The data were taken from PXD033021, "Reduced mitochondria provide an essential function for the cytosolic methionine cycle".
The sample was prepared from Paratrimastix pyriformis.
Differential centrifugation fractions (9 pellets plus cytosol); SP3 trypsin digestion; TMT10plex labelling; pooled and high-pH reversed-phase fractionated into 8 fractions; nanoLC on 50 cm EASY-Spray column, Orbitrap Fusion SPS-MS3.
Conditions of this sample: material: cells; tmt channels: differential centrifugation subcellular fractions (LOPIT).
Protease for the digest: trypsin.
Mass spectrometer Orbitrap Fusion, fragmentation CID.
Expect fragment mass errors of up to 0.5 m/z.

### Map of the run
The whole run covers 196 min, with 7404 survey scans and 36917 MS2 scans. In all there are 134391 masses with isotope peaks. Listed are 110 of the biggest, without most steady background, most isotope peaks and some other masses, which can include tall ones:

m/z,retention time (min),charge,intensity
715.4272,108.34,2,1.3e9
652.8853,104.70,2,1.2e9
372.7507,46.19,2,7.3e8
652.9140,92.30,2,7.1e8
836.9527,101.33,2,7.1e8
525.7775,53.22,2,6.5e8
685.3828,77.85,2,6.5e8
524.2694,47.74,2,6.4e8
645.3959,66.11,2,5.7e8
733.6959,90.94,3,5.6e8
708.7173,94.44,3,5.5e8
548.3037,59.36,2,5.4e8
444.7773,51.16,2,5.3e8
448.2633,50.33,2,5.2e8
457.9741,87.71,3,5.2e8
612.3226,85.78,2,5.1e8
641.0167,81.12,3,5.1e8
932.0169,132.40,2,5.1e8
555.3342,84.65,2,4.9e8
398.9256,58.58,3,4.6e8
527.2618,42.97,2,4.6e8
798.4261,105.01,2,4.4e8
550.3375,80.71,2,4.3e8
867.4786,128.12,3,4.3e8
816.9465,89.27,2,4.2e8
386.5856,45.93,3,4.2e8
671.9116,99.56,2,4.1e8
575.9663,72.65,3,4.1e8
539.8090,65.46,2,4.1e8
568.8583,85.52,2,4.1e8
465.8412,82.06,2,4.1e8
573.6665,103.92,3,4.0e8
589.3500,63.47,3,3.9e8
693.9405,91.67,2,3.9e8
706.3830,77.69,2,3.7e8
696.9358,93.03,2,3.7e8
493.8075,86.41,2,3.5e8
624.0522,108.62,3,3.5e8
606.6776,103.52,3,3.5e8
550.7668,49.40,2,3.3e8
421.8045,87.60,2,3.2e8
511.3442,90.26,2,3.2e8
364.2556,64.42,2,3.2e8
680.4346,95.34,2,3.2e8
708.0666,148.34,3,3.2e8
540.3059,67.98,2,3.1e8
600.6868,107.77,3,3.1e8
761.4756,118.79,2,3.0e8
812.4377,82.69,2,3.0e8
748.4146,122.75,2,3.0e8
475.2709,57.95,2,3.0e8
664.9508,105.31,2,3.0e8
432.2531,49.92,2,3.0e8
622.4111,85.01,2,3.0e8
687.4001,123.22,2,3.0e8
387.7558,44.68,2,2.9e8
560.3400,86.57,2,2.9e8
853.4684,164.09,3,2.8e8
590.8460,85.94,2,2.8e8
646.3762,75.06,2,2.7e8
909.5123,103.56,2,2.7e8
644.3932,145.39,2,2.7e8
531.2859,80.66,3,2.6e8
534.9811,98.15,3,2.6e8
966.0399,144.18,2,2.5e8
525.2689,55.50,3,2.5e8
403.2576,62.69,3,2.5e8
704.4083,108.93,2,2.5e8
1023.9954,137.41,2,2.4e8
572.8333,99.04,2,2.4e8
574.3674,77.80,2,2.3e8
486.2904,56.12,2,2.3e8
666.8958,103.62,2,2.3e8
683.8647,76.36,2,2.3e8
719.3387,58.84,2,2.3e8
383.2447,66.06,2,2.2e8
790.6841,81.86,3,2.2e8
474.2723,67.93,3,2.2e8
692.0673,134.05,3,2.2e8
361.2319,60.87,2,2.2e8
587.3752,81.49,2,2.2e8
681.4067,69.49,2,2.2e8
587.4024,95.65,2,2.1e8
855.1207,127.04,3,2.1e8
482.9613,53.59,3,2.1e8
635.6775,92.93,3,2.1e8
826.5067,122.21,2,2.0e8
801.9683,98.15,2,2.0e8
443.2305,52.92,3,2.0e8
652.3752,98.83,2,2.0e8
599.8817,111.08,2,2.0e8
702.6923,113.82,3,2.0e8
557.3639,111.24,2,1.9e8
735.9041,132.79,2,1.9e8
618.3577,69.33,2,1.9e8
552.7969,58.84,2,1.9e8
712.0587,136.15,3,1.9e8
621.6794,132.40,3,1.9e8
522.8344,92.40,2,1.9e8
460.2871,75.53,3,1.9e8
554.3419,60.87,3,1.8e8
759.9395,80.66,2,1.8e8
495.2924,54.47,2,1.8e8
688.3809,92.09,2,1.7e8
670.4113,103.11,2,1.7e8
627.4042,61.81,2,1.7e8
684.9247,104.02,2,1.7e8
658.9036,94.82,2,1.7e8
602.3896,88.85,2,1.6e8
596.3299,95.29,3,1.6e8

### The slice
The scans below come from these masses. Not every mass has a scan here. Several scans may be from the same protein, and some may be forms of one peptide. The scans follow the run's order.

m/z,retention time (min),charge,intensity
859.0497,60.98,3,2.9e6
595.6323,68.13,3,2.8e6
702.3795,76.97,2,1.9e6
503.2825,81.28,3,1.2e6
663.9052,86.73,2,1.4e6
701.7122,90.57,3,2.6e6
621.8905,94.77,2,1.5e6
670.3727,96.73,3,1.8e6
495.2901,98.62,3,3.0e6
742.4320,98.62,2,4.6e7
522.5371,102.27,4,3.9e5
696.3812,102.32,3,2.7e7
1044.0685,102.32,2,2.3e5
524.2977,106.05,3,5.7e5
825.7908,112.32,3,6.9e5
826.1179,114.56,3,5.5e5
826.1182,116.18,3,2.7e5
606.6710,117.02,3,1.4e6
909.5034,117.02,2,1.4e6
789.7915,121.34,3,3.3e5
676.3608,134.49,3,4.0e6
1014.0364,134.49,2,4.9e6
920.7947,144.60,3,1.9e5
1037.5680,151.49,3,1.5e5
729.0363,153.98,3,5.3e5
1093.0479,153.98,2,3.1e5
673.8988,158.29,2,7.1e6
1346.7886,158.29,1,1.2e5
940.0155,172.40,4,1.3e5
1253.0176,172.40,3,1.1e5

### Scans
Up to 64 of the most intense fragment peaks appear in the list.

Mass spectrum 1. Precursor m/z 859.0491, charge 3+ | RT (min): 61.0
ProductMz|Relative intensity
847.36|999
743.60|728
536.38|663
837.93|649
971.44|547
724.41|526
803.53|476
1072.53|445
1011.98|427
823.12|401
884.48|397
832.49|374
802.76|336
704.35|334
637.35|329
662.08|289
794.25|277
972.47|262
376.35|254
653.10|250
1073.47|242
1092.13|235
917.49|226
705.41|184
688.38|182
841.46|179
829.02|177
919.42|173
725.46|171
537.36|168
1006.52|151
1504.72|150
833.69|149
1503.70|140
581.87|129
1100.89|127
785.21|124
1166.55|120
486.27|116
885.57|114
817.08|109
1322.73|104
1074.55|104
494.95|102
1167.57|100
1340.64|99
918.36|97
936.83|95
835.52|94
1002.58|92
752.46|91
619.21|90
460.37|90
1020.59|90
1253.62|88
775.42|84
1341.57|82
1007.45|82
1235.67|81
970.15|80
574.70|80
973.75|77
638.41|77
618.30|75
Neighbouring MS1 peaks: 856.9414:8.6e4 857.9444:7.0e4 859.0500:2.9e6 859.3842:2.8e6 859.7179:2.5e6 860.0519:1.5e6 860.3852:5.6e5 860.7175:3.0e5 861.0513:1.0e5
Assignments: 376.35 = y1 +K(tmt), 536.38 = y2 +C(cam), 637.35 = y3 +T, 724.41 = y4 +S, 884.48 = y5 +C(cam), 971.44 = y6 +S, 486.27 = y6^2, 1072.53 = y7 +T, 1235.67 = y8 +Y, 785.21 = y11^2 +C(cam)SS, 829.02 = y12^2 +S, 936.83 = y14^2 +QS, 704.35 = b5, 832.49 = b6 +Q, 919.42 = b7 +S, 460.37 = b7^2, 1006.52 = b8 +S, 1166.55 = b9 +C(cam), 1253.62 = b10 +S, 1340.64 = b11 +S, 1503.70 = b12 +Y, 752.46 = b12^2, 802.76 = b13^2 +T, 970.15 = b16^2 +SC(cam)S, 1020.59 = b17^2 +T, 743.60 = b12-H2O^2, 917.49 = b15-H2O^2, 662.08 = y9^2 or b11-H2O^2, 537.36 = y2 isotope, 638.41 = y3 isotope, 725.46 = y4 isotope, 833.69 = b6 isotope, 885.57 = y5 isotope, 972.47 = y6 isotope, 1007.45 = b8 isotope, 1073.47 = y7 isotope, 1167.57 = b9 isotope, 1341.57 = b11 isotope, 1504.72 = b12 isotope
Peptide: (tmt)-SAC(cam)GVQSSC(cam)SSYTSC(cam)STC(cam)K(tmt) (confident)
From: PSI domain-containing protein (PAPYR_631, A0ABQ8UW01)

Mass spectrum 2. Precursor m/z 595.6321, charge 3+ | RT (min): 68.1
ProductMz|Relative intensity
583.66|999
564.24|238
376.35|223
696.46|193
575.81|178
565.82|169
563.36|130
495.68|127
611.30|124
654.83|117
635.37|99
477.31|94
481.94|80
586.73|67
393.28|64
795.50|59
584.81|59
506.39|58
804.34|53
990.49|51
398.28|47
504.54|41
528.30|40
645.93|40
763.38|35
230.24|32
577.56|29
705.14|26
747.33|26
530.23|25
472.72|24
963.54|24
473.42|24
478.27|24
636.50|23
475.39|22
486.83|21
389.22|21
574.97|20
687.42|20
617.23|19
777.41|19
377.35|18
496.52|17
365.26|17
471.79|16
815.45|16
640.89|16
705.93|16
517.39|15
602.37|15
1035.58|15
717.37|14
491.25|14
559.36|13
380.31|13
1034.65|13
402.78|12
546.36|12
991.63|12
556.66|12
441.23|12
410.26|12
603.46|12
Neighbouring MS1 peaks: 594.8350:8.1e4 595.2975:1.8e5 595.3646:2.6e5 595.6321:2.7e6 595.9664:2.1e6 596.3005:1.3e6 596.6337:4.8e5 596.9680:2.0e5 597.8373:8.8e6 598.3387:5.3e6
Assignments: 376.35 = y1 +K(tmt), 477.31 = y2 +T, 564.24 = y3 +S, 635.37 = y4 +A, 795.50 = y5 +C(cam), 398.28 = y5^2, 530.23 = b4, 747.33 = b6 +GC(cam), 804.34 = b7 +G, 990.49 = b8 +W, 495.68 = b8^2, 575.81 = b9^2 +C(cam), 611.30 = b10^2 +A, 654.83 = b11^2 +S, 963.54 = y6-H2O, 486.83 = b8-H2O^2, 645.93 = b11-H2O^2, 696.46 = b12-H2O^2, 377.35 = y1 isotope, 478.27 = y2 isotope, 636.50 = y4 isotope, 991.63 = b8 isotope
Peptide: (tmt)-AAGTGC(cam)GWC(cam)ASTK(tmt) (confident)
From: PSI domain-containing protein (PAPYR_631, A0ABQ8UW01)

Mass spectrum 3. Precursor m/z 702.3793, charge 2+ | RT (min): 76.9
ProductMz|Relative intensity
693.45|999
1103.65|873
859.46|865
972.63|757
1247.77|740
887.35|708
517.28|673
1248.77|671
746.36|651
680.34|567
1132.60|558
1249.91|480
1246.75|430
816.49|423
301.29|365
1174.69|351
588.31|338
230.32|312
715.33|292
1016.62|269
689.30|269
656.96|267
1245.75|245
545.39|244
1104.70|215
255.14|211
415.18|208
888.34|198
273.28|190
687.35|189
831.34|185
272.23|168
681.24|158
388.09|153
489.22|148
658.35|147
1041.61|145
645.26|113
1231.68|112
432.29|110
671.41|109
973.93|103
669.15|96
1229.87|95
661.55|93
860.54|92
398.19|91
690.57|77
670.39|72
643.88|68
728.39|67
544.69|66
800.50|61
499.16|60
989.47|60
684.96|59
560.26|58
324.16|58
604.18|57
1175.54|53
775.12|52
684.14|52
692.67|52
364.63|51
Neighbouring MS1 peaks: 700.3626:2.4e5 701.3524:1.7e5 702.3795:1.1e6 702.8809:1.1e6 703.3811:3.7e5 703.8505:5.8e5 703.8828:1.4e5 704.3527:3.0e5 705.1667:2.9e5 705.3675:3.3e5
Assignments: 272.23 = y2 +PR, 432.29 = y3 +C(cam), 545.39 = y4 +L, 658.35 = y5 +I, 715.33 = y6 +G, 816.49 = y7 +T, 887.35 = y8 +A, 1016.62 = y9 +E, 1103.65 = y10 +S, 301.29 = b1 +(tmt)-A, 388.09 = b2 +S, 517.28 = b3 +E, 588.31 = b4 +A, 689.30 = b5 +T, 746.36 = b6 +G, 859.46 = b7 +I, 972.63 = b8 +L, 1132.60 = b9 +C(cam), 1229.87 = b10 +P, 255.14 = y2-NH3, 415.18 = y3-NH3, 499.16 = b3-H2O, 671.41 = b5-H2O, 728.39 = b6-H2O, 273.28 = a1, 489.22 = a3, 560.26 = a4, 693.45 = precursor-H2O^2, 860.54 = b7 isotope, 888.34 = y8 isotope, 1104.70 = y10 isotope
Peptide: (tmt)-ASEATGILC(cam)PR (confident)
From: von Willebrand factor type A domain (PAPYR_1358, A0ABQ8USR7)

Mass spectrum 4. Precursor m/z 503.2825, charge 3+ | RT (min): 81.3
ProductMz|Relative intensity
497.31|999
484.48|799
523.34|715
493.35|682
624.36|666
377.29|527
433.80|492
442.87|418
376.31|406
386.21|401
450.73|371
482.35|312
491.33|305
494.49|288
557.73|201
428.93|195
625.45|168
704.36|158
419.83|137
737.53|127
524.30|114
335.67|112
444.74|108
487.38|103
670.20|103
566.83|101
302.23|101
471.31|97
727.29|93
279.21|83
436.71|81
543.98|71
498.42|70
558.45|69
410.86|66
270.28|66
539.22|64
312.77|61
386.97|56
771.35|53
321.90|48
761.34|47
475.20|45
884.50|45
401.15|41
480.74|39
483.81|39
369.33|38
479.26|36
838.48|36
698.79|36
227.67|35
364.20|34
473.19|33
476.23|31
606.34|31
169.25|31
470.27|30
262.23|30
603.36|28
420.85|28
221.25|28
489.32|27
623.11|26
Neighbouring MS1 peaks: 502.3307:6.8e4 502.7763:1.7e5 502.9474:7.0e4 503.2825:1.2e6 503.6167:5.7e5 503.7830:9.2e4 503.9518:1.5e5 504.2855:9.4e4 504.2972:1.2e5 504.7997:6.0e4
Assignments: 376.31 = y1 +K(tmt), 523.34 = y2 +F, 262.23 = y2^2, 624.36 = y3 +T, 312.77 = y3^2, 737.53 = y4 +L, 369.33 = y4^2, 838.48 = y5 +T, 419.83 = y5^2, 482.35 = b2 +(tmt)-DH, 539.22 = b3 +G, 270.28 = b3^2, 670.20 = b4 +M, 335.67 = b4^2, 771.35 = b5 +T, 386.21 = b5^2, 884.50 = b6 +L, 442.87 = b6^2, 493.35 = b7^2 +T, 566.83 = b8^2 +F, 377.29 = b5-H2O^2, 433.80 = b6-H2O^2, 484.48 = b7-H2O^2, 557.73 = b8-H2O^2, 497.31 = precursor-H2O^3, 524.30 = y2 isotope, 625.45 = y3 isotope
Peptide: (tmt)-DHGMTLTFK(tmt) (confident)
From: Dolichyl-diphosphooligosaccharide--protein glycosyltransferase 48 kDa subunit (PAPYR_4005, A0ABQ8UM99)

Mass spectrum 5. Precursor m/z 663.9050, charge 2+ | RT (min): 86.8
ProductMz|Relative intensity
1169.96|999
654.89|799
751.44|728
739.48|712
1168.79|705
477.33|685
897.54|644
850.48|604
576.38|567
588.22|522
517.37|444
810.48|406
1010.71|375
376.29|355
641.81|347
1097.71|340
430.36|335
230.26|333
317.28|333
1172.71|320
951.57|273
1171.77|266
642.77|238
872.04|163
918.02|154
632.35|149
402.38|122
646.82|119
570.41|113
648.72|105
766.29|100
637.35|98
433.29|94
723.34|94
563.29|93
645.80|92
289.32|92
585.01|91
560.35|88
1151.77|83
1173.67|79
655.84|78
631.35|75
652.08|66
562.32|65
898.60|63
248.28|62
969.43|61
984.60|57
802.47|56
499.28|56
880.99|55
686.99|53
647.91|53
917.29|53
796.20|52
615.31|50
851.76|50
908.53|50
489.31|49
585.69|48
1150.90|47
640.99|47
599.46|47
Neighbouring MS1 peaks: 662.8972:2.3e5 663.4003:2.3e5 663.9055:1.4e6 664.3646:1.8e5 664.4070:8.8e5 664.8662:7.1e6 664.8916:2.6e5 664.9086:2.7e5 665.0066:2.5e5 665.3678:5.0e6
Assignments: 376.29 = y1 +K(tmt), 477.33 = y2 +T, 576.38 = y3 +V, 739.48 = y4 +Y, 810.48 = y5 +A, 897.54 = y6 +S, 1010.71 = y7 +L, 317.28 = b1 +(tmt)-S, 430.36 = b2 +L, 517.37 = b3 +S, 751.44 = b5 +AY, 850.48 = b6 +V, 951.57 = b7 +T, 499.28 = b3-H2O, 570.41 = b4-H2O, 289.32 = a1, 402.38 = a2, 489.31 = a3, 560.35 = a4, 654.89 = precursor-H2O^2, 898.60 = y6 isotope
Peptide: (tmt)-SLSAYVTK(tmt) (confident)
From: PSI domain-containing protein (PAPYR_631, A0ABQ8UW01)

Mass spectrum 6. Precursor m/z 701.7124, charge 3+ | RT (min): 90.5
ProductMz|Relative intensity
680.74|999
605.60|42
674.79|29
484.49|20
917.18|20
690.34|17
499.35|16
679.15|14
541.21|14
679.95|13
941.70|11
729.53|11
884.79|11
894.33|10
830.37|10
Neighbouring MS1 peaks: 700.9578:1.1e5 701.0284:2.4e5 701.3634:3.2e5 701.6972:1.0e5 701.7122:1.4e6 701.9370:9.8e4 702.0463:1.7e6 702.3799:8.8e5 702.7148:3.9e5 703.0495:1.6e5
Assignments: 484.49 = b7^2, 605.60 = b9^2 +LE
Peptide: (tmt)-VRPGEAQLEFTM(ox)LNPR (fairly confident)
From: Dolichyl-diphosphooligosaccharide--protein glycosyltransferase 48 kDa subunit (PAPYR_4005, A0ABQ8UM99)

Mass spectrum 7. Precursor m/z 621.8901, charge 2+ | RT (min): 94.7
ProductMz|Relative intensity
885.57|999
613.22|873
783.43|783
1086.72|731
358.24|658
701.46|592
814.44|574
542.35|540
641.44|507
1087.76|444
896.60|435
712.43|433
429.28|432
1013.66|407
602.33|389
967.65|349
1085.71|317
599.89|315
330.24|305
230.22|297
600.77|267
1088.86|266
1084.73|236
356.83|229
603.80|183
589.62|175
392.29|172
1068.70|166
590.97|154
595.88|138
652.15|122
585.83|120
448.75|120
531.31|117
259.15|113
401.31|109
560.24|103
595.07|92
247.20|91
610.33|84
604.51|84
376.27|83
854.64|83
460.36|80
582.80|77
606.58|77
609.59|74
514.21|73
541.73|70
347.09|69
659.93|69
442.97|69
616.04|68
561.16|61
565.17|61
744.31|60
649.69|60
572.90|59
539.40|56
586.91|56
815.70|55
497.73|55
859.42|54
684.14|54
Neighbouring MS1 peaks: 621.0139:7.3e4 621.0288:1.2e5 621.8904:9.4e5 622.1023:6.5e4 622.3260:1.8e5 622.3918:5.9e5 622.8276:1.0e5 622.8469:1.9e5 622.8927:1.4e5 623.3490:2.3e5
Assignments: 347.09 = y3 +ATR, 460.36 = y4 +L, 531.31 = y5 +A, 602.33 = y6 +A, 701.46 = y7 +V, 814.44 = y8 +L, 885.57 = y9 +A, 358.24 = b1 +(tmt)-Q, 429.28 = b2 +A, 542.35 = b3 +L, 641.44 = b4 +V, 712.43 = b5 +A, 783.43 = b6 +A, 896.60 = b7 +L, 967.65 = b8 +A, 1068.70 = b9 +T, 259.15 = y2-NH3, 330.24 = a1, 401.31 = a2, 613.22 = precursor-H2O^2
Peptide: (tmt)-QALVAALATR (confident)
From: von Willebrand factor type A domain (PAPYR_1358, A0ABQ8USR7)

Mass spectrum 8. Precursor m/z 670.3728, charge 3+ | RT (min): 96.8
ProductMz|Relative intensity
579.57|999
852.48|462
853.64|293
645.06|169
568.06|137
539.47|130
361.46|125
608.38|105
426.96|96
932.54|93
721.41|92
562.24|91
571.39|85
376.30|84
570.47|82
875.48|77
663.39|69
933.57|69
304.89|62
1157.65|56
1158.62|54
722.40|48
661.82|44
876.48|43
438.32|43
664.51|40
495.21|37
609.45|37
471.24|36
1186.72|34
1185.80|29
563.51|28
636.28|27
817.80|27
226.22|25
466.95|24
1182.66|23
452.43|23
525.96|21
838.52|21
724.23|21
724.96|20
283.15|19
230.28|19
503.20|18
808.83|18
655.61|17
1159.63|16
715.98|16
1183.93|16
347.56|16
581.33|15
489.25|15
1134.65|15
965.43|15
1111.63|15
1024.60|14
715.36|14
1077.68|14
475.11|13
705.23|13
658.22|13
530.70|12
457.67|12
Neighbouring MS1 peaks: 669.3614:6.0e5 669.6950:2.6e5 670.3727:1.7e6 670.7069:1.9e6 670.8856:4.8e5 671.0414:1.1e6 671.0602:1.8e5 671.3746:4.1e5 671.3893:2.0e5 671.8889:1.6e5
Assignments: 376.30 = y1 +K(tmt), 562.24 = y2 +W, 663.39 = y3 +T, 875.48 = y5 +PD, 438.32 = y5^2, 932.54 = y6 +G, 1157.65 = y8 +PQ, 579.57 = y8^2, 645.06 = y9^2 +M, 471.24 = b2 +(tmt)-IQ, 608.38 = b3 +H, 304.89 = b3^2, 721.41 = b4 +I, 361.46 = b4^2, 852.48 = b5 +M, 426.96 = b5^2, 539.47 = b7^2 +PQ, 1134.65 = b8 +G, 568.06 = b8^2, 570.47 = y8-H2O^2, 609.45 = b3 isotope, 664.51 = y3 isotope, 722.40 = b4 isotope, 853.64 = b5 isotope, 876.48 = y5 isotope, 933.57 = y6 isotope
Peptide: (tmt)-IQHIMPQGPDTWK(tmt) (confident)
From: von Willebrand factor type A domain (PAPYR_1358, A0ABQ8USR7)

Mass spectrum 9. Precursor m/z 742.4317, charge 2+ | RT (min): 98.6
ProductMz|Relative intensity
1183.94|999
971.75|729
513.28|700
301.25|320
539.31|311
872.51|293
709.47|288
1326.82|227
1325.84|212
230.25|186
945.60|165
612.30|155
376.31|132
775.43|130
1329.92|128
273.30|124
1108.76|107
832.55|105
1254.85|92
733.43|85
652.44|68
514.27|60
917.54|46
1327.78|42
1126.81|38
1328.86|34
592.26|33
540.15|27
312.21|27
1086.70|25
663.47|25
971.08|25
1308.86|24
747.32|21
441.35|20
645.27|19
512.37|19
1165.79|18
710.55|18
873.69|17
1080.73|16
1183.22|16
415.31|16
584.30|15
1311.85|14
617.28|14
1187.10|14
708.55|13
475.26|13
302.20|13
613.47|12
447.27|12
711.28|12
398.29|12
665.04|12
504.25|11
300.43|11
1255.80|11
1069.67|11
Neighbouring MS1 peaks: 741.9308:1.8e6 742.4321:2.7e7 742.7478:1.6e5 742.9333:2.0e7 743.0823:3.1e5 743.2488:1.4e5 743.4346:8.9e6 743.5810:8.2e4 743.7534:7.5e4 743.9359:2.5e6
Assignments: 376.31 = y1 +K(tmt), 539.31 = y2 +Y, 652.44 = y3 +I, 709.47 = y4 +G, 872.51 = y5 +Y, 971.75 = y6 +V, 1086.70 = y7 +D, 592.26 = y8^2 +P, 301.25 = b1 +(tmt)-A, 513.28 = b3 +PD, 612.30 = b4 +V, 775.43 = b5 +Y, 832.55 = b6 +G, 945.60 = b7 +I, 1108.76 = b8 +Y, 273.30 = a1, 917.54 = a7, 733.43 = precursor-H2O^2, 514.27 = b3 isotope, 540.15 = y2 isotope, 613.47 = b4 isotope, 710.55 = y4 isotope, 873.69 = y5 isotope
Peptide: (tmt)-APDVYGIYK(tmt) (confident)
From: Dolichyl-diphosphooligosaccharide--protein glycosyltransferase 48 kDa subunit (PAPYR_4005, A0ABQ8UM99)

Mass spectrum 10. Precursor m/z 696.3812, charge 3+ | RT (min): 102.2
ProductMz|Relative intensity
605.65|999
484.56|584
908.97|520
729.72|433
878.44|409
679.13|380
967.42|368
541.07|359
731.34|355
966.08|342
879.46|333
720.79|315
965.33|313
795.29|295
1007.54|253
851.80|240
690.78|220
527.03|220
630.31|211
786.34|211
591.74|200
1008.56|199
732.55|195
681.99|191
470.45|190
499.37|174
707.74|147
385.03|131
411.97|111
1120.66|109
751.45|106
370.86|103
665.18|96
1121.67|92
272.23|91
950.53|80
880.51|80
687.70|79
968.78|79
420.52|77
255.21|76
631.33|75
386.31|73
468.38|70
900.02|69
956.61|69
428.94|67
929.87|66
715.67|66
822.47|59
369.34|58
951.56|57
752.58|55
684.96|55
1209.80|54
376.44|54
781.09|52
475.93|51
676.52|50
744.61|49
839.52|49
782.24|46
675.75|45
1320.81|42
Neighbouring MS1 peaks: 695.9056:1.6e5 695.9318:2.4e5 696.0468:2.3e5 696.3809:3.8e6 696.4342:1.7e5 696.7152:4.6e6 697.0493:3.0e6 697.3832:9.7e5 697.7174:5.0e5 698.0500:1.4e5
Assignments: 272.23 = y2 +PR, 386.31 = y3 +N, 499.37 = y4 +L, 630.31 = y5 +M, 731.34 = y6 +T, 878.44 = y7 +F, 1007.54 = y8 +E, 1120.66 = y9 +L, 385.03 = b5^2, 839.52 = b6 +A, 967.42 = b7 +Q, 484.56 = b7^2, 541.07 = b8^2 +L, 1209.80 = b9 +E, 605.65 = b9^2, 679.13 = b10^2 +F, 729.72 = b11^2 +T, 795.29 = b12^2 +M, 851.80 = b13^2 +L, 908.97 = b14^2 +N, 255.21 = y2-NH3, 468.38 = b2-NH3, 751.45 = b5-NH3, 822.47 = b6-NH3, 950.53 = b7-NH3, 786.34 = b12-NH3^2 or b12-H2O^2, 631.33 = y5 isotope, 752.58 = b5-NH3 isotope, 951.56 = b7-NH3 isotope, 1008.56 = y8 isotope, 1121.67 = y9 isotope
Peptide: (tmt)-VRPGEAQLEFTMLNPR (confident)
From: Dolichyl-diphosphooligosaccharide--protein glycosyltransferase 48 kDa subunit (PAPYR_4005, A0ABQ8UM99)

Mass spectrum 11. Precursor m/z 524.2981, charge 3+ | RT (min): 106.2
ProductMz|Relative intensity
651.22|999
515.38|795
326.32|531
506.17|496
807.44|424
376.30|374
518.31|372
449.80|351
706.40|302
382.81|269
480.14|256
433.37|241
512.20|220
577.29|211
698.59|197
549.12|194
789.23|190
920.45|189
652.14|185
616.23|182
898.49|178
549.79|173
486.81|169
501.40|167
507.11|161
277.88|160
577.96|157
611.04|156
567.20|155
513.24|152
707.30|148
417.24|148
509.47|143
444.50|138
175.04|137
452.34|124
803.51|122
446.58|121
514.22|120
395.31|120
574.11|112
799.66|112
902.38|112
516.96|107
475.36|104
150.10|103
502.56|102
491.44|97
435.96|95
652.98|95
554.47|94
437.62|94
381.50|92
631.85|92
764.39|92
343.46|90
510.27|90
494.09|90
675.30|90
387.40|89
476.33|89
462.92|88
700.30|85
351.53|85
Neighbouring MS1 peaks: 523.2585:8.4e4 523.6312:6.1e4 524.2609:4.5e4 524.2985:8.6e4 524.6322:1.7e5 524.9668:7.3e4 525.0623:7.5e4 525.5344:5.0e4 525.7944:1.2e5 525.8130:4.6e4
Assignments: 175.04 = y1 +R, 417.24 = y3 +LE, 651.22 = y5 +PH, 326.32 = y5^2, 764.39 = y6 +L, 382.81 = y6^2, 433.37 = y7^2 +T, 577.29 = b3 +(tmt)-SLF, 706.40 = b4 +E, 807.44 = b5 +T, 920.45 = b6 +L, 509.47 = b7^2 +P, 577.96 = b8^2 +H, 395.31 = b5-H2O^2, 518.31 = precursor-H2O^3, 652.14 = y5 isotope, 707.30 = b4 isotope
Peptide: (tmt)-SLFETLPHLER (fairly confident)
From: Cilia- and flagella-associated protein 61 (PAPYR_197, A0ABQ8UVQ4)

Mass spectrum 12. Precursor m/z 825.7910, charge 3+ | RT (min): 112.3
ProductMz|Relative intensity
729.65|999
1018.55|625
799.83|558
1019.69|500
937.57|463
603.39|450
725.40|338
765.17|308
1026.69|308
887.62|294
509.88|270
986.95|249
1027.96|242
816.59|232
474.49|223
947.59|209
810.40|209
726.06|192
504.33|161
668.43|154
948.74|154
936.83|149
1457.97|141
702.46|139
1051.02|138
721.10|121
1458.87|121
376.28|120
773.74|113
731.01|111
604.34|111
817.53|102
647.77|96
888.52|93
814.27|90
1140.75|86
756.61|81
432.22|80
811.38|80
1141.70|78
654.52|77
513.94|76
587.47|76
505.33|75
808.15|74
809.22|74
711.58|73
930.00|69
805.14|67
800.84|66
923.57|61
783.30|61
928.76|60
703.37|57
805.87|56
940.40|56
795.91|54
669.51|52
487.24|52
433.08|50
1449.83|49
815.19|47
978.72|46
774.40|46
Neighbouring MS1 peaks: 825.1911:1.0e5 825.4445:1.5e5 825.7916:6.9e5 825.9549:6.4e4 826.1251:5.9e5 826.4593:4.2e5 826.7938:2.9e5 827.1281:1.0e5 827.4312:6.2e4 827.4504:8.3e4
Assignments: 376.28 = y1 +K(tmt), 504.33 = y2 +Q, 603.39 = y3 +V, 702.46 = y4 +V, 816.59 = y5 +N, 1026.69 = y7 +PL, 513.94 = y7^2, 1140.75 = y8 +N, 1457.97 = y11 +PGY, 729.65 = y11^2, 765.17 = y12^2 +A, 810.40 = b5, 947.59 = b6 +H, 474.49 = b6^2, 1018.55 = b7 +A, 509.88 = b7^2, 668.43 = b10^2 +PGY, 1449.83 = b11 +N, 725.40 = b11^2, 773.74 = b12^2 +P, 887.62 = b14^2 +LN, 936.83 = b15^2 +V, 986.95 = b16^2 +V, 1051.02 = b17^2 +Q, 487.24 = y2-NH3, 604.34 = y3 isotope, 703.37 = y4 isotope, 811.38 = b5 isotope, 817.53 = y5 isotope, 948.74 = b6 isotope, 1019.69 = b7 isotope, 1141.70 = y8 isotope, 1458.87 = y11 isotope
Peptide: (tmt)-FGVNYHAPGYNPLNVVQK(tmt) (confident)
From: Dolichyl-diphosphooligosaccharide--protein glycosyltransferase 48 kDa subunit (PAPYR_4005, A0ABQ8UM99)

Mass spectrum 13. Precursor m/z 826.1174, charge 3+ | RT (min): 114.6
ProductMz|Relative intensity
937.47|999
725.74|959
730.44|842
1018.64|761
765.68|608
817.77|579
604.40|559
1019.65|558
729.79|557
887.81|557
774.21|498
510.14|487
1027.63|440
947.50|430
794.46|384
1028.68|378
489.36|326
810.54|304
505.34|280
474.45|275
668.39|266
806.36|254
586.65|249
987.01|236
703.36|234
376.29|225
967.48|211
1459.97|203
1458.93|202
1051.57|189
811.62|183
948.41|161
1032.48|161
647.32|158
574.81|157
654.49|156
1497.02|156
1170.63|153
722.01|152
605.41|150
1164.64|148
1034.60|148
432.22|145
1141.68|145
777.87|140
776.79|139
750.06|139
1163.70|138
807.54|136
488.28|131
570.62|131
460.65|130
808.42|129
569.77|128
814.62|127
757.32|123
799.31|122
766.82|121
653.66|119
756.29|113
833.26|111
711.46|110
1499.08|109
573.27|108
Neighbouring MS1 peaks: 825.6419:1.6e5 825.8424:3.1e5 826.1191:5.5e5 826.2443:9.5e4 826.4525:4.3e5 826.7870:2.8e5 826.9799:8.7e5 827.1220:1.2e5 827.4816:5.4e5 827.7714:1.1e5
Against scan 12, this peptide measures about 0.98 Da heavier. Shared peaks include scan 12's b7^2, b10^2, b11^2, b12^2, b14^2, b16^2, y1 and y11^2.
Assignments: 376.29 = y1 +K(tmt), 505.34 = y2 +Q(deam), 604.40 = y3 +V, 703.36 = y4 +V, 817.77 = y5 +N, 1027.63 = y7 +PL, 1141.68 = y8 +N, 1458.93 = y11 +PGY, 729.79 = y11^2, 765.68 = y12^2 +A, 647.32 = b4, 810.54 = b5 +Y, 947.50 = b6 +H, 474.45 = b6^2, 1018.64 = b7 +A, 510.14 = b7^2, 668.39 = b10^2 +PGY, 725.74 = b11^2 +N, 774.21 = b12^2 +P, 887.81 = b14^2 +LN, 937.47 = b15^2 +V, 987.01 = b16^2 +V, 488.28 = y2-NH3, 605.41 = y3 isotope, 811.62 = b5 isotope, 948.41 = b6 isotope, 1019.65 = b7 isotope, 1459.97 = y11 isotope
Peptide: (tmt)-FGVNYHAPGYNPLNVVQ(deam)K(tmt) (confident)
From: Dolichyl-diphosphooligosaccharide--protein glycosyltransferase 48 kDa subunit (PAPYR_4005, A0ABQ8UM99)

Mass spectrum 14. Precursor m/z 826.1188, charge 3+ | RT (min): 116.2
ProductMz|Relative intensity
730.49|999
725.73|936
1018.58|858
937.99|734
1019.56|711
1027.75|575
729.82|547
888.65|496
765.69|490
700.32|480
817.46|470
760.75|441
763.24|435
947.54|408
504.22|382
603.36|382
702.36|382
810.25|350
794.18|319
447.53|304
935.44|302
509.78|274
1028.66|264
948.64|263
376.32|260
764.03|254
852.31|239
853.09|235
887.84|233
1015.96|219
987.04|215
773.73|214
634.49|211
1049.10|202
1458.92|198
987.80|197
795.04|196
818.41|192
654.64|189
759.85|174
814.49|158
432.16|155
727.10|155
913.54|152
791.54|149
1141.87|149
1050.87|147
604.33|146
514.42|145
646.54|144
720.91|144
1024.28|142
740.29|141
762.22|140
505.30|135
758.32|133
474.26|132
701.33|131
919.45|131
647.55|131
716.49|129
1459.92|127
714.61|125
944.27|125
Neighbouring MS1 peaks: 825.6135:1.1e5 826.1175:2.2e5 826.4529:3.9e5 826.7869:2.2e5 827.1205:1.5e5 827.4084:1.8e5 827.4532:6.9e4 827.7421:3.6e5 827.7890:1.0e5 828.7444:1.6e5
The same precursor as scan 13, but 2 min later. A modification may sit on another residue here, which would move the fragments between the two sites. The peaks in common include that scan's b16^2, y1, y5, y7, y8, y11, y11^2 and y12^2.
Assignments: 376.32 = y1 +K(tmt), 504.22 = y2 +Q, 603.36 = y3 +V, 702.36 = y4 +V, 817.46 = y5 +N(deam), 1027.75 = y7 +PL, 514.42 = y7^2, 1141.87 = y8 +N, 1458.92 = y11 +PGY, 729.82 = y11^2, 765.69 = y12^2 +A, 810.25 = b5, 947.54 = b6 +H, 474.26 = b6^2, 1018.58 = b7 +A, 509.78 = b7^2, 725.73 = b11^2, 773.73 = b12^2 +P, 887.84 = b14^2 +LN(deam), 987.04 = b16^2 +VV, 913.54 = y6-NH3, 716.49 = b11-H2O^2, 919.45 = a6, 1050.87 = y17^2 or b17^2, 604.33 = y3 isotope, 818.41 = y5 isotope, 948.64 = b6 isotope, 1028.66 = y7 isotope, 1459.92 = y11 isotope
Peptide: (tmt)-FGVNYHAPGYNPLN(deam)VVQK(tmt) (confident)
From: Dolichyl-diphosphooligosaccharide--protein glycosyltransferase 48 kDa subunit (PAPYR_4005, A0ABQ8UM99)

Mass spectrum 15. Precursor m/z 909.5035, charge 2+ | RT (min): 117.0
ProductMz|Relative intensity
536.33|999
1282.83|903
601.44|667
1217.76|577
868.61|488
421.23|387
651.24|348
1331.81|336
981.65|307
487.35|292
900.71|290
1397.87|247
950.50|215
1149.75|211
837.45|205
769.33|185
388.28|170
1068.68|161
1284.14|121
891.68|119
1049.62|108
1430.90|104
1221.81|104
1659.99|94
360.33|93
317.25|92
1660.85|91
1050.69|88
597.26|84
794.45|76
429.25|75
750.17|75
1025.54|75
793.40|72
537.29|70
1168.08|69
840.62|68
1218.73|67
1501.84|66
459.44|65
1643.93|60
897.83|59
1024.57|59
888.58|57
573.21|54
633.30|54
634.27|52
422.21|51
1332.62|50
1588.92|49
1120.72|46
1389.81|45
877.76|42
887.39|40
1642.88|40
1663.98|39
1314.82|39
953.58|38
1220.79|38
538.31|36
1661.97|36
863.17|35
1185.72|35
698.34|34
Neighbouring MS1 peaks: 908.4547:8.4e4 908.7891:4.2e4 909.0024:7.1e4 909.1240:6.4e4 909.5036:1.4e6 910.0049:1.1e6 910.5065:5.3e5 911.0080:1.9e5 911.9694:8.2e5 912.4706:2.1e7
Assignments: 421.23 = y3 +FVR, 536.33 = y4 +D, 651.24 = y5 +N(deam), 837.45 = y7 +SV, 950.50 = y8 +L, 1049.62 = y9 +V, 1120.72 = y10 +A, 1217.76 = y11 +P, 1331.81 = y12 +N, 1430.90 = y13 +V, 1501.84 = y14 +A, 317.25 = b1 +(tmt)-S, 388.28 = b2 +A, 487.35 = b3 +V, 601.44 = b4 +N, 698.34 = b5 +P, 769.33 = b6 +A, 868.61 = b7 +V, 981.65 = b8 +L, 1068.68 = b9 +S, 1282.83 = b11 +VN(deam), 1397.87 = b12 +D, 1643.93 = b14 +FV, 633.30 = y5-H2O, 1314.82 = y12-NH3, 1149.75 = b10-H2O, 360.33 = a2, 459.44 = a3, 840.62 = a7, 953.58 = a8, 900.71 = precursor-H2O^2, 422.21 = y3 isotope, 537.29 = y4 isotope, 1218.73 = y11 isotope, 1332.62 = y12 isotope
Peptide: (tmt)-SAVNPAVLSVN(deam)DFVR (confident)
From: Dolichyl-diphosphooligosaccharide--protein glycosyltransferase 48 kDa subunit (PAPYR_4005, A0ABQ8UM99)

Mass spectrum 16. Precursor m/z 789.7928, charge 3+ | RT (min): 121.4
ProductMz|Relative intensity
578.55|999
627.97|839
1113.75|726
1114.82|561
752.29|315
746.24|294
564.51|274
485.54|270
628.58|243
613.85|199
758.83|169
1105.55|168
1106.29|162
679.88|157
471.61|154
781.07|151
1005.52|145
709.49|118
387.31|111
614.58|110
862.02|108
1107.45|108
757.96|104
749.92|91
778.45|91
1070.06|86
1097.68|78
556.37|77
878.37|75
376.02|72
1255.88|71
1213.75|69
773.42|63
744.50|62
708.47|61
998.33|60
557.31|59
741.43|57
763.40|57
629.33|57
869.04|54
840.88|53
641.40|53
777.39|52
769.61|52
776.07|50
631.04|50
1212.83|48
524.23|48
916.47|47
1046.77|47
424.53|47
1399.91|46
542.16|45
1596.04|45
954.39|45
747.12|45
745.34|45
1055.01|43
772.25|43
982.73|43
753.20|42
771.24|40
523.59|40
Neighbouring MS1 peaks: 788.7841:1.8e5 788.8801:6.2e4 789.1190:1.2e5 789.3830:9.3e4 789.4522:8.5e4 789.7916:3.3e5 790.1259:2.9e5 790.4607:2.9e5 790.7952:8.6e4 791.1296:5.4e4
Assignments: 614.58 = y6, 1113.75 = y10, 1212.83 = y11 +V, 1005.52 = y16^2, 773.42 = b3 +(tmt)-EGK(tmt), 387.31 = b3^2, 485.54 = b5^2 +PV, 578.55 = b6^2 +W, 627.97 = b7^2 +V, 679.88 = b14^3, 1055.01 = b15^2 +A, 746.24 = b16^3 +Q, 1114.82 = y10 isotope
Peptide: (tmt)-EGK(tmt)PVWVPFVRPGEAQL (confident)
From: Dolichyl-diphosphooligosaccharide--protein glycosyltransferase 48 kDa subunit (PAPYR_4005, A0ABQ8UM99)

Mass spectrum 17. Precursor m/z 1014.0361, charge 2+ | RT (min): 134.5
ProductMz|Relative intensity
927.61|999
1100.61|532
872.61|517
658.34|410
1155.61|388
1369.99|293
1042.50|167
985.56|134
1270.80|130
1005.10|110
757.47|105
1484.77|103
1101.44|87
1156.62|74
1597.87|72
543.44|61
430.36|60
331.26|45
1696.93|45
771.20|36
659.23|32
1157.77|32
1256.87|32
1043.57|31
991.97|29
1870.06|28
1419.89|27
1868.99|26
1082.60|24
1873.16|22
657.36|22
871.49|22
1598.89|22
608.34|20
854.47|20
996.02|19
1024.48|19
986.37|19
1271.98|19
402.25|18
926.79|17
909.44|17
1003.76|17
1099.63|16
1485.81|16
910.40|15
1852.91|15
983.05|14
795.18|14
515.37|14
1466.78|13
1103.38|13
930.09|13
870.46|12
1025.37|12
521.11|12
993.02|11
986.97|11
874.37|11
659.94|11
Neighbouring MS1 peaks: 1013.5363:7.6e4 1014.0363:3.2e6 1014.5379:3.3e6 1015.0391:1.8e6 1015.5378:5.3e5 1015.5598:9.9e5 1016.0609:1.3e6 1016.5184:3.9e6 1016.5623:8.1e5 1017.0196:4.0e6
Assignments: 608.34 = y5, 771.20 = y6 +Y, 927.61 = y8 +GV, 1042.50 = y9 +N(deam), 1155.61 = y10 +L, 1270.80 = y11 +D, 1369.99 = y12 +V, 1484.77 = y13 +D, 1597.87 = y14 +L, 1696.93 = y15 +V, 331.26 = b1 +(tmt)-T, 430.36 = b2 +V, 543.44 = b3 +L, 658.34 = b4 +D, 757.47 = b5 +V, 872.61 = b6 +D, 985.56 = b7 +L, 1100.61 = b8 +N(deam), 1256.87 = b10 +GV, 1419.89 = b11 +Y, 1082.60 = b8-H2O, 1005.10 = precursor-H2O^2, 659.23 = b4 isotope, 986.37 = b7 isotope, 1043.57 = y9 isotope, 1101.44 = b8 isotope, 1156.62 = y10 isotope, 1271.98 = y11 isotope, 1485.81 = y13 isotope, 1598.89 = y14 isotope
Peptide: (tmt)-TVLDVDLN(deam)GVYSAQFR (confident)
From: Dolichyl-diphosphooligosaccharide--protein glycosyltransferase 48 kDa subunit (PAPYR_4005, A0ABQ8UM99)

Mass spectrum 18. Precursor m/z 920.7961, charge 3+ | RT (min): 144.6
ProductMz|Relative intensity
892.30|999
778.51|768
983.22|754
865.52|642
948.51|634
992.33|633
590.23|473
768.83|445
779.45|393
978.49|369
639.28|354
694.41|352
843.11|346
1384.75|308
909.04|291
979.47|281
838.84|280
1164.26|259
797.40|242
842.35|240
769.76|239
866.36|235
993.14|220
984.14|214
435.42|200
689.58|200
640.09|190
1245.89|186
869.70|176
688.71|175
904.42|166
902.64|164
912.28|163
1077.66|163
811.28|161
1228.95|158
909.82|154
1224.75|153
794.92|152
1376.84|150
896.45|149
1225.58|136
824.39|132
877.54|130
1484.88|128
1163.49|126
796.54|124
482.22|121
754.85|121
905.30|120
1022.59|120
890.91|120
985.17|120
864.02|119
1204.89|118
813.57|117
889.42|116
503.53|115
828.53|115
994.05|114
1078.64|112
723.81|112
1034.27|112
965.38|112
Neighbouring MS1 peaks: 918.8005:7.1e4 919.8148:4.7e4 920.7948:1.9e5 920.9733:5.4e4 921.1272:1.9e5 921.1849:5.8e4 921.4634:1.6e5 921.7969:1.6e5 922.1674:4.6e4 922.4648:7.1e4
Assignments: 435.42 = y3 +YPR, 778.51 = y6 +PVF, 865.52 = y7 +S, 978.49 = y8 +L, 1077.66 = y9 +V, 1224.75 = y10 +F, 1384.75 = y11 +C(cam), 1034.27 = y18^2, 482.22 = b2 +(tmt)-DH, 694.41 = b4 +PD, 590.23 = b9^2, 639.28 = b10^2 +V, 1376.84 = b11 +V, 768.83 = b12^2 +C(cam), 842.35 = b13^2 +F, 892.30 = b14^2 +V, 948.51 = b15^2 +L, 992.33 = b16^2 +S, 1163.49 = b19^2 +PVF, 983.22 = b16-H2O^2, 779.45 = y6 isotope, 866.36 = y7 isotope, 979.47 = y8 isotope, 1078.64 = y9 isotope, 1225.58 = y10 isotope
Peptide: (tmt)-DHPDPSQGDVVC(cam)FVLSPVFYPR (confident)
From: Cilia- and flagella-associated protein 61 (PAPYR_197, A0ABQ8UVQ4)

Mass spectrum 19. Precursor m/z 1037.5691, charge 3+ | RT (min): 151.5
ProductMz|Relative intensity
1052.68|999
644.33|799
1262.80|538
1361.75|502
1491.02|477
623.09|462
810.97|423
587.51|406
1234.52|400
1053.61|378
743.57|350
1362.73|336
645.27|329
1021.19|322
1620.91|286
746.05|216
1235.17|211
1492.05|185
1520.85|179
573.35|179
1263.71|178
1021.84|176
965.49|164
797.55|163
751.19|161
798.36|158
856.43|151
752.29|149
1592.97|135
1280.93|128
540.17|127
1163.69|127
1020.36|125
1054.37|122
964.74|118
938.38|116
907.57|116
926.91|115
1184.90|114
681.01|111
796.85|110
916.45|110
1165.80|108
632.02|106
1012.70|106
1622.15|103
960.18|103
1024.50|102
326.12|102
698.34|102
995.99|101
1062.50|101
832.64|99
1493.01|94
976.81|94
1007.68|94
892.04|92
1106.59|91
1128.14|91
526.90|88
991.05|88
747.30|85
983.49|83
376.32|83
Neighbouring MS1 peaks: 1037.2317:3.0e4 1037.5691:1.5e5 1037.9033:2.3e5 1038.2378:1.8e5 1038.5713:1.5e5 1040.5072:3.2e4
Assignments: 376.32 = y1 +K(tmt), 587.51 = y3 +PN, 644.33 = y4 +G, 743.57 = y5 +V, 1052.68 = y8 +PVI, 526.90 = y8^2, 1165.80 = y9 +I, 1280.93 = y10 +D, 1491.02 = y12 +PL, 746.05 = y12^2, 796.85 = y13^2 +T, 573.35 = b3 +(tmt)-VDE, 1062.50 = b8, 1163.69 = b9 +T, 1361.75 = b11 +VV, 1620.91 = b14 +SAT, 810.97 = b14^2, 1128.14 = b20^2, 1184.90 = b21^2 +I, 1234.52 = b22^2 +V, 964.74 = b17-H2O^2, 1021.19 = b18-H2O^2, 1262.80 = b23^2 or b10, 645.27 = y4 isotope, 1053.61 = y8 isotope, 1362.73 = b11 isotope, 1492.05 = y12 isotope
Peptide: (tmt)-VDESADSETVVSATPLDIPVIVGPNK(tmt) (confident)
From: Dolichyl-diphosphooligosaccharide--protein glycosyltransferase 48 kDa subunit (PAPYR_4005, A0ABQ8UM99)

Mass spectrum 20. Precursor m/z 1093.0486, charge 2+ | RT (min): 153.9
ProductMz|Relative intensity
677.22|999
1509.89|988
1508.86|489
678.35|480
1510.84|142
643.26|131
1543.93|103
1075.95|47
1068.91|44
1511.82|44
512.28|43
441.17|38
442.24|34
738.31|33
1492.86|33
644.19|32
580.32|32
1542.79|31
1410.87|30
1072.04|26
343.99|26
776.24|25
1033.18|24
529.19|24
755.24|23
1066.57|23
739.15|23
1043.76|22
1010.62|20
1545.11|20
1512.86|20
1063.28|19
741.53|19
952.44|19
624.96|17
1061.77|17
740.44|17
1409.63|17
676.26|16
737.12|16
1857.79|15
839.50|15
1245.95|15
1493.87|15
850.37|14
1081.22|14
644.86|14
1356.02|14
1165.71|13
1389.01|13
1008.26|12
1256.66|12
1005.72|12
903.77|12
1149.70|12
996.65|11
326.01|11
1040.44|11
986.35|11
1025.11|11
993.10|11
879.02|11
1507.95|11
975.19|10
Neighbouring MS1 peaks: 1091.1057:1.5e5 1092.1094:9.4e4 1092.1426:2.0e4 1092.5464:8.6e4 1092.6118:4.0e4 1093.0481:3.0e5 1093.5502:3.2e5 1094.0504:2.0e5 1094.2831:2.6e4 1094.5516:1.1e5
Assignments: 580.32 = y5, 677.22 = y6 +P, 776.24 = y7 +V, 1542.79 = y14, 529.19 = b3 +(tmt)-VLS, 643.26 = b4 +N, 1508.86 = b12, 512.28 = b3-NH3, 1066.57 = a8, 644.19 = b4 isotope, 678.35 = y6 isotope
Peptide: (tmt)-VLSNPPPC(cam)SEVVPPMDAF (fairly confident)
From: Dolichyl-diphosphooligosaccharide--protein glycosyltransferase 48 kDa subunit (PAPYR_4005, A0ABQ8UM99)

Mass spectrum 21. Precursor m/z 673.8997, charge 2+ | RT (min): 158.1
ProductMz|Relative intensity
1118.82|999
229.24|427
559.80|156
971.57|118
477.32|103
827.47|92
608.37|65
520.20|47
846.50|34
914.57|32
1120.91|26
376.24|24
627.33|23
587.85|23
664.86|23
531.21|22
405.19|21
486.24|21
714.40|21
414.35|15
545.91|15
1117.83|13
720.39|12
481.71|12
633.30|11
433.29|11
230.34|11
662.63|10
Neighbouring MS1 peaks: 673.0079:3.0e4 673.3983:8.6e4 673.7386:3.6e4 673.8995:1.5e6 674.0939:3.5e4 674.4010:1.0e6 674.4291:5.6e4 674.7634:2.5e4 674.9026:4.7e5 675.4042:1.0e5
Assignments: 229.24 = y2 +PL, 376.24 = y3 +F, 433.29 = y4 +G, 520.20 = y5 +S, 720.39 = y7 +SI, 627.33 = b4, 714.40 = b5 +S, 827.47 = b6 +I, 914.57 = b7 +S, 971.57 = b8 +G, 1118.82 = b9 +F, 664.86 = precursor-H2O^2
Peptide: (tmt)-IGQVSISGFPL (confident)
From: Dolichyl-diphosphooligosaccharide--protein glycosyltransferase 48 kDa subunit (PAPYR_4005, A0ABQ8UM99)

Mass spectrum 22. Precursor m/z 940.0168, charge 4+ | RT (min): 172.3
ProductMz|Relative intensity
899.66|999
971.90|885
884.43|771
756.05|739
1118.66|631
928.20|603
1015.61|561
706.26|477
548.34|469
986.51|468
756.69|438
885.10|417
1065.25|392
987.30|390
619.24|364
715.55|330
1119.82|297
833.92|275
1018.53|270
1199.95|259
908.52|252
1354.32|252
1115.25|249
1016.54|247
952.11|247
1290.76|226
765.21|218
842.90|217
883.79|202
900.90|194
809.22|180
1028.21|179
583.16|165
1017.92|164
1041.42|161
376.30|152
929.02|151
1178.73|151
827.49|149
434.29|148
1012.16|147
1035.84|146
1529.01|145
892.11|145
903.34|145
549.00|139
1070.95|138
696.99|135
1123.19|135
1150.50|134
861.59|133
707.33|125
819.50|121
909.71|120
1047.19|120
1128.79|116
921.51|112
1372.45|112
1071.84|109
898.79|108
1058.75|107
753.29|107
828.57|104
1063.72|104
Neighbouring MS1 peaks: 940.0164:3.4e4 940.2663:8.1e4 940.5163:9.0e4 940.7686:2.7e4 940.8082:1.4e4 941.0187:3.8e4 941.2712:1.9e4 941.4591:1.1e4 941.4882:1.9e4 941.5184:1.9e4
Assignments: 376.30 = y1 +K(tmt), 548.34 = y3 +DG, 619.24 = y4 +A, 706.26 = y5 +S, 819.50 = y6 +L, 1015.61 = y8 +PV, 1178.73 = y9 +Y, 884.43 = y14^2, 928.20 = y15^2 +S, 971.90 = y16^2 +S, 1028.21 = y17^2 +L, 1115.25 = y19^2 +SS, 827.49 = b6, 1118.66 = b9 +SGF, 715.55 = b12^2 +PLT, 1529.01 = b13 +V, 908.52 = b16^2 +SSL, 952.11 = b17^2 +S, 899.66 = b16-H2O^2, 986.51 = b18-H2O^2, 1199.95 = b22-H2O^2, 707.33 = y5 isotope, 1016.54 = y8 isotope, 1119.82 = b9 isotope
Peptide: (tmt)-IGQVSISGFPLTVSSLSSPETVYYPVLSADGK(tmt) (fairly confident)
From: Dolichyl-diphosphooligosaccharide--protein glycosyltransferase 48 kDa subunit (PAPYR_4005, A0ABQ8UM99)

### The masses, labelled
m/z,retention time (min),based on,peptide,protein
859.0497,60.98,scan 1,(tmt)-SAC(cam)GVQSSC(cam)SSYTSC(cam)STC(cam)K(tmt),PSI domain-containing protein (A0ABQ8UW01)
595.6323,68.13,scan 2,(tmt)-AAGTGC(cam)GWC(cam)ASTK(tmt),PSI domain-containing protein (A0ABQ8UW01)
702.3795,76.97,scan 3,(tmt)-ASEATGILC(cam)PR,von Willebrand factor type A domain (A0ABQ8USR7)
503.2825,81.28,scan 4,(tmt)-DHGMTLTFK(tmt),Dolichyl-diphosphooligosaccharide--protein glycosyltransferase 48 kDa subunit (A0ABQ8UM99)
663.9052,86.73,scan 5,(tmt)-SLSAYVTK(tmt),PSI domain-containing protein (A0ABQ8UW01)
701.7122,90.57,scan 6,(tmt)-VRPGEAQLEFTM(ox)LNPR,Dolichyl-diphosphooligosaccharide--protein glycosyltransferase 48 kDa subunit (A0ABQ8UM99)
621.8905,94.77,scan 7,(tmt)-QALVAALATR,von Willebrand factor type A domain (A0ABQ8USR7)
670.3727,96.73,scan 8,(tmt)-IQHIMPQGPDTWK(tmt),von Willebrand factor type A domain (A0ABQ8USR7)
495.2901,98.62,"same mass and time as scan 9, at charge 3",(tmt)-APDVYGIYK(tmt),Dolichyl-diphosphooligosaccharide--protein glycosyltransferase 48 kDa subunit (A0ABQ8UM99)
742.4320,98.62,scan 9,(tmt)-APDVYGIYK(tmt),Dolichyl-diphosphooligosaccharide--protein glycosyltransferase 48 kDa subunit (A0ABQ8UM99)
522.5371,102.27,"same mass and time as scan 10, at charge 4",(tmt)-VRPGEAQLEFTMLNPR,Dolichyl-diphosphooligosaccharide--protein glycosyltransferase 48 kDa subunit (A0ABQ8UM99)
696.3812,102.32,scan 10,(tmt)-VRPGEAQLEFTMLNPR,Dolichyl-diphosphooligosaccharide--protein glycosyltransferase 48 kDa subunit (A0ABQ8UM99)
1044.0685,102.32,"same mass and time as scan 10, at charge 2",(tmt)-VRPGEAQLEFTMLNPR,Dolichyl-diphosphooligosaccharide--protein glycosyltransferase 48 kDa subunit (A0ABQ8UM99)
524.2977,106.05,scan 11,(tmt)-SLFETLPHLER,Cilia- and flagella-associated protein 61 (A0ABQ8UVQ4)
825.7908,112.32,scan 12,(tmt)-FGVNYHAPGYNPLNVVQK(tmt),Dolichyl-diphosphooligosaccharide--protein glycosyltransferase 48 kDa subunit (A0ABQ8UM99)
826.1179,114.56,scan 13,(tmt)-FGVNYHAPGYNPLNVVQ(deam)K(tmt),Dolichyl-diphosphooligosaccharide--protein glycosyltransferase 48 kDa subunit (A0ABQ8UM99)
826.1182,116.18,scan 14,(tmt)-FGVNYHAPGYNPLN(deam)VVQK(tmt),Dolichyl-diphosphooligosaccharide--protein glycosyltransferase 48 kDa subunit (A0ABQ8UM99)
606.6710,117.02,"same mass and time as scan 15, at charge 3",(tmt)-SAVNPAVLSVN(deam)DFVR,Dolichyl-diphosphooligosaccharide--protein glycosyltransferase 48 kDa subunit (A0ABQ8UM99)
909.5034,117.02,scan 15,(tmt)-SAVNPAVLSVN(deam)DFVR,Dolichyl-diphosphooligosaccharide--protein glycosyltransferase 48 kDa subunit (A0ABQ8UM99)
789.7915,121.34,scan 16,(tmt)-EGK(tmt)PVWVPFVRPGEAQL,Dolichyl-diphosphooligosaccharide--protein glycosyltransferase 48 kDa subunit (A0ABQ8UM99)
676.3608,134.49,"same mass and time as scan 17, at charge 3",(tmt)-TVLDVDLN(deam)GVYSAQFR,Dolichyl-diphosphooligosaccharide--protein glycosyltransferase 48 kDa subunit (A0ABQ8UM99)
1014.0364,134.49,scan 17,(tmt)-TVLDVDLN(deam)GVYSAQFR,Dolichyl-diphosphooligosaccharide--protein glycosyltransferase 48 kDa subunit (A0ABQ8UM99)
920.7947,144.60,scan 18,(tmt)-DHPDPSQGDVVC(cam)FVLSPVFYPR,Cilia- and flagella-associated protein 61 (A0ABQ8UVQ4)
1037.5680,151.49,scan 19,(tmt)-VDESADSETVVSATPLDIPVIVGPNK(tmt),Dolichyl-diphosphooligosaccharide--protein glycosyltransferase 48 kDa subunit (A0ABQ8UM99)
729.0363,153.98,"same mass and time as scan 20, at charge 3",(tmt)-VLSNPPPC(cam)SEVVPPMDAF,Dolichyl-diphosphooligosaccharide--protein glycosyltransferase 48 kDa subunit (A0ABQ8UM99)
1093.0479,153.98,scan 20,(tmt)-VLSNPPPC(cam)SEVVPPMDAF,Dolichyl-diphosphooligosaccharide--protein glycosyltransferase 48 kDa subunit (A0ABQ8UM99)
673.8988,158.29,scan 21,(tmt)-IGQVSISGFPL,Dolichyl-diphosphooligosaccharide--protein glycosyltransferase 48 kDa subunit (A0ABQ8UM99)
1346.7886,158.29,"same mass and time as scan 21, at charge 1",(tmt)-IGQVSISGFPL,Dolichyl-diphosphooligosaccharide--protein glycosyltransferase 48 kDa subunit (A0ABQ8UM99)
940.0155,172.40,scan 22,(tmt)-IGQVSISGFPLTVSSLSSPETVYYPVLSADGK(tmt),Dolichyl-diphosphooligosaccharide--protein glycosyltransferase 48 kDa subunit (A0ABQ8UM99)
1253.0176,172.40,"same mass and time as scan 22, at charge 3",(tmt)-IGQVSISGFPLTVSSLSSPETVYYPVLSADGK(tmt),Dolichyl-diphosphooligosaccharide--protein glycosyltransferase 48 kDa subunit (A0ABQ8UM99)

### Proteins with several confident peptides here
- Scans 1, 2 and 5: 3 peptides of PSI domain-containing protein (PAPYR_631, A0ABQ8UW01). These scans cover residues 56-63 and 251-282 of its 587 residues.
- Scans 3, 7 and 8: 3 peptides of von Willebrand factor type A domain (PAPYR_1358, A0ABQ8USR7). These scans cover residues 247-259, 622-632 and 863-872 of its 952 residues.
- Scans 4, 6, 9, 10, 12, 13, 14, 15, 16, 17, 19, 20, 21 and 22: 11 peptides of Dolichyl-diphosphooligosaccharide--protein glycosyltransferase 48 kDa subunit (PAPYR_4005, A0ABQ8UM99). These scans cover residues 55-63, 130-187, 248-265, 270-284, 296-320 and 323-365 of its 415 residues.
- Scans 11 and 18: 2 peptides of Cilia- and flagella-associated protein 61 (PAPYR_197, A0ABQ8UVQ4). These scans cover residues 128-138 and 533-554 of its 1141 residues.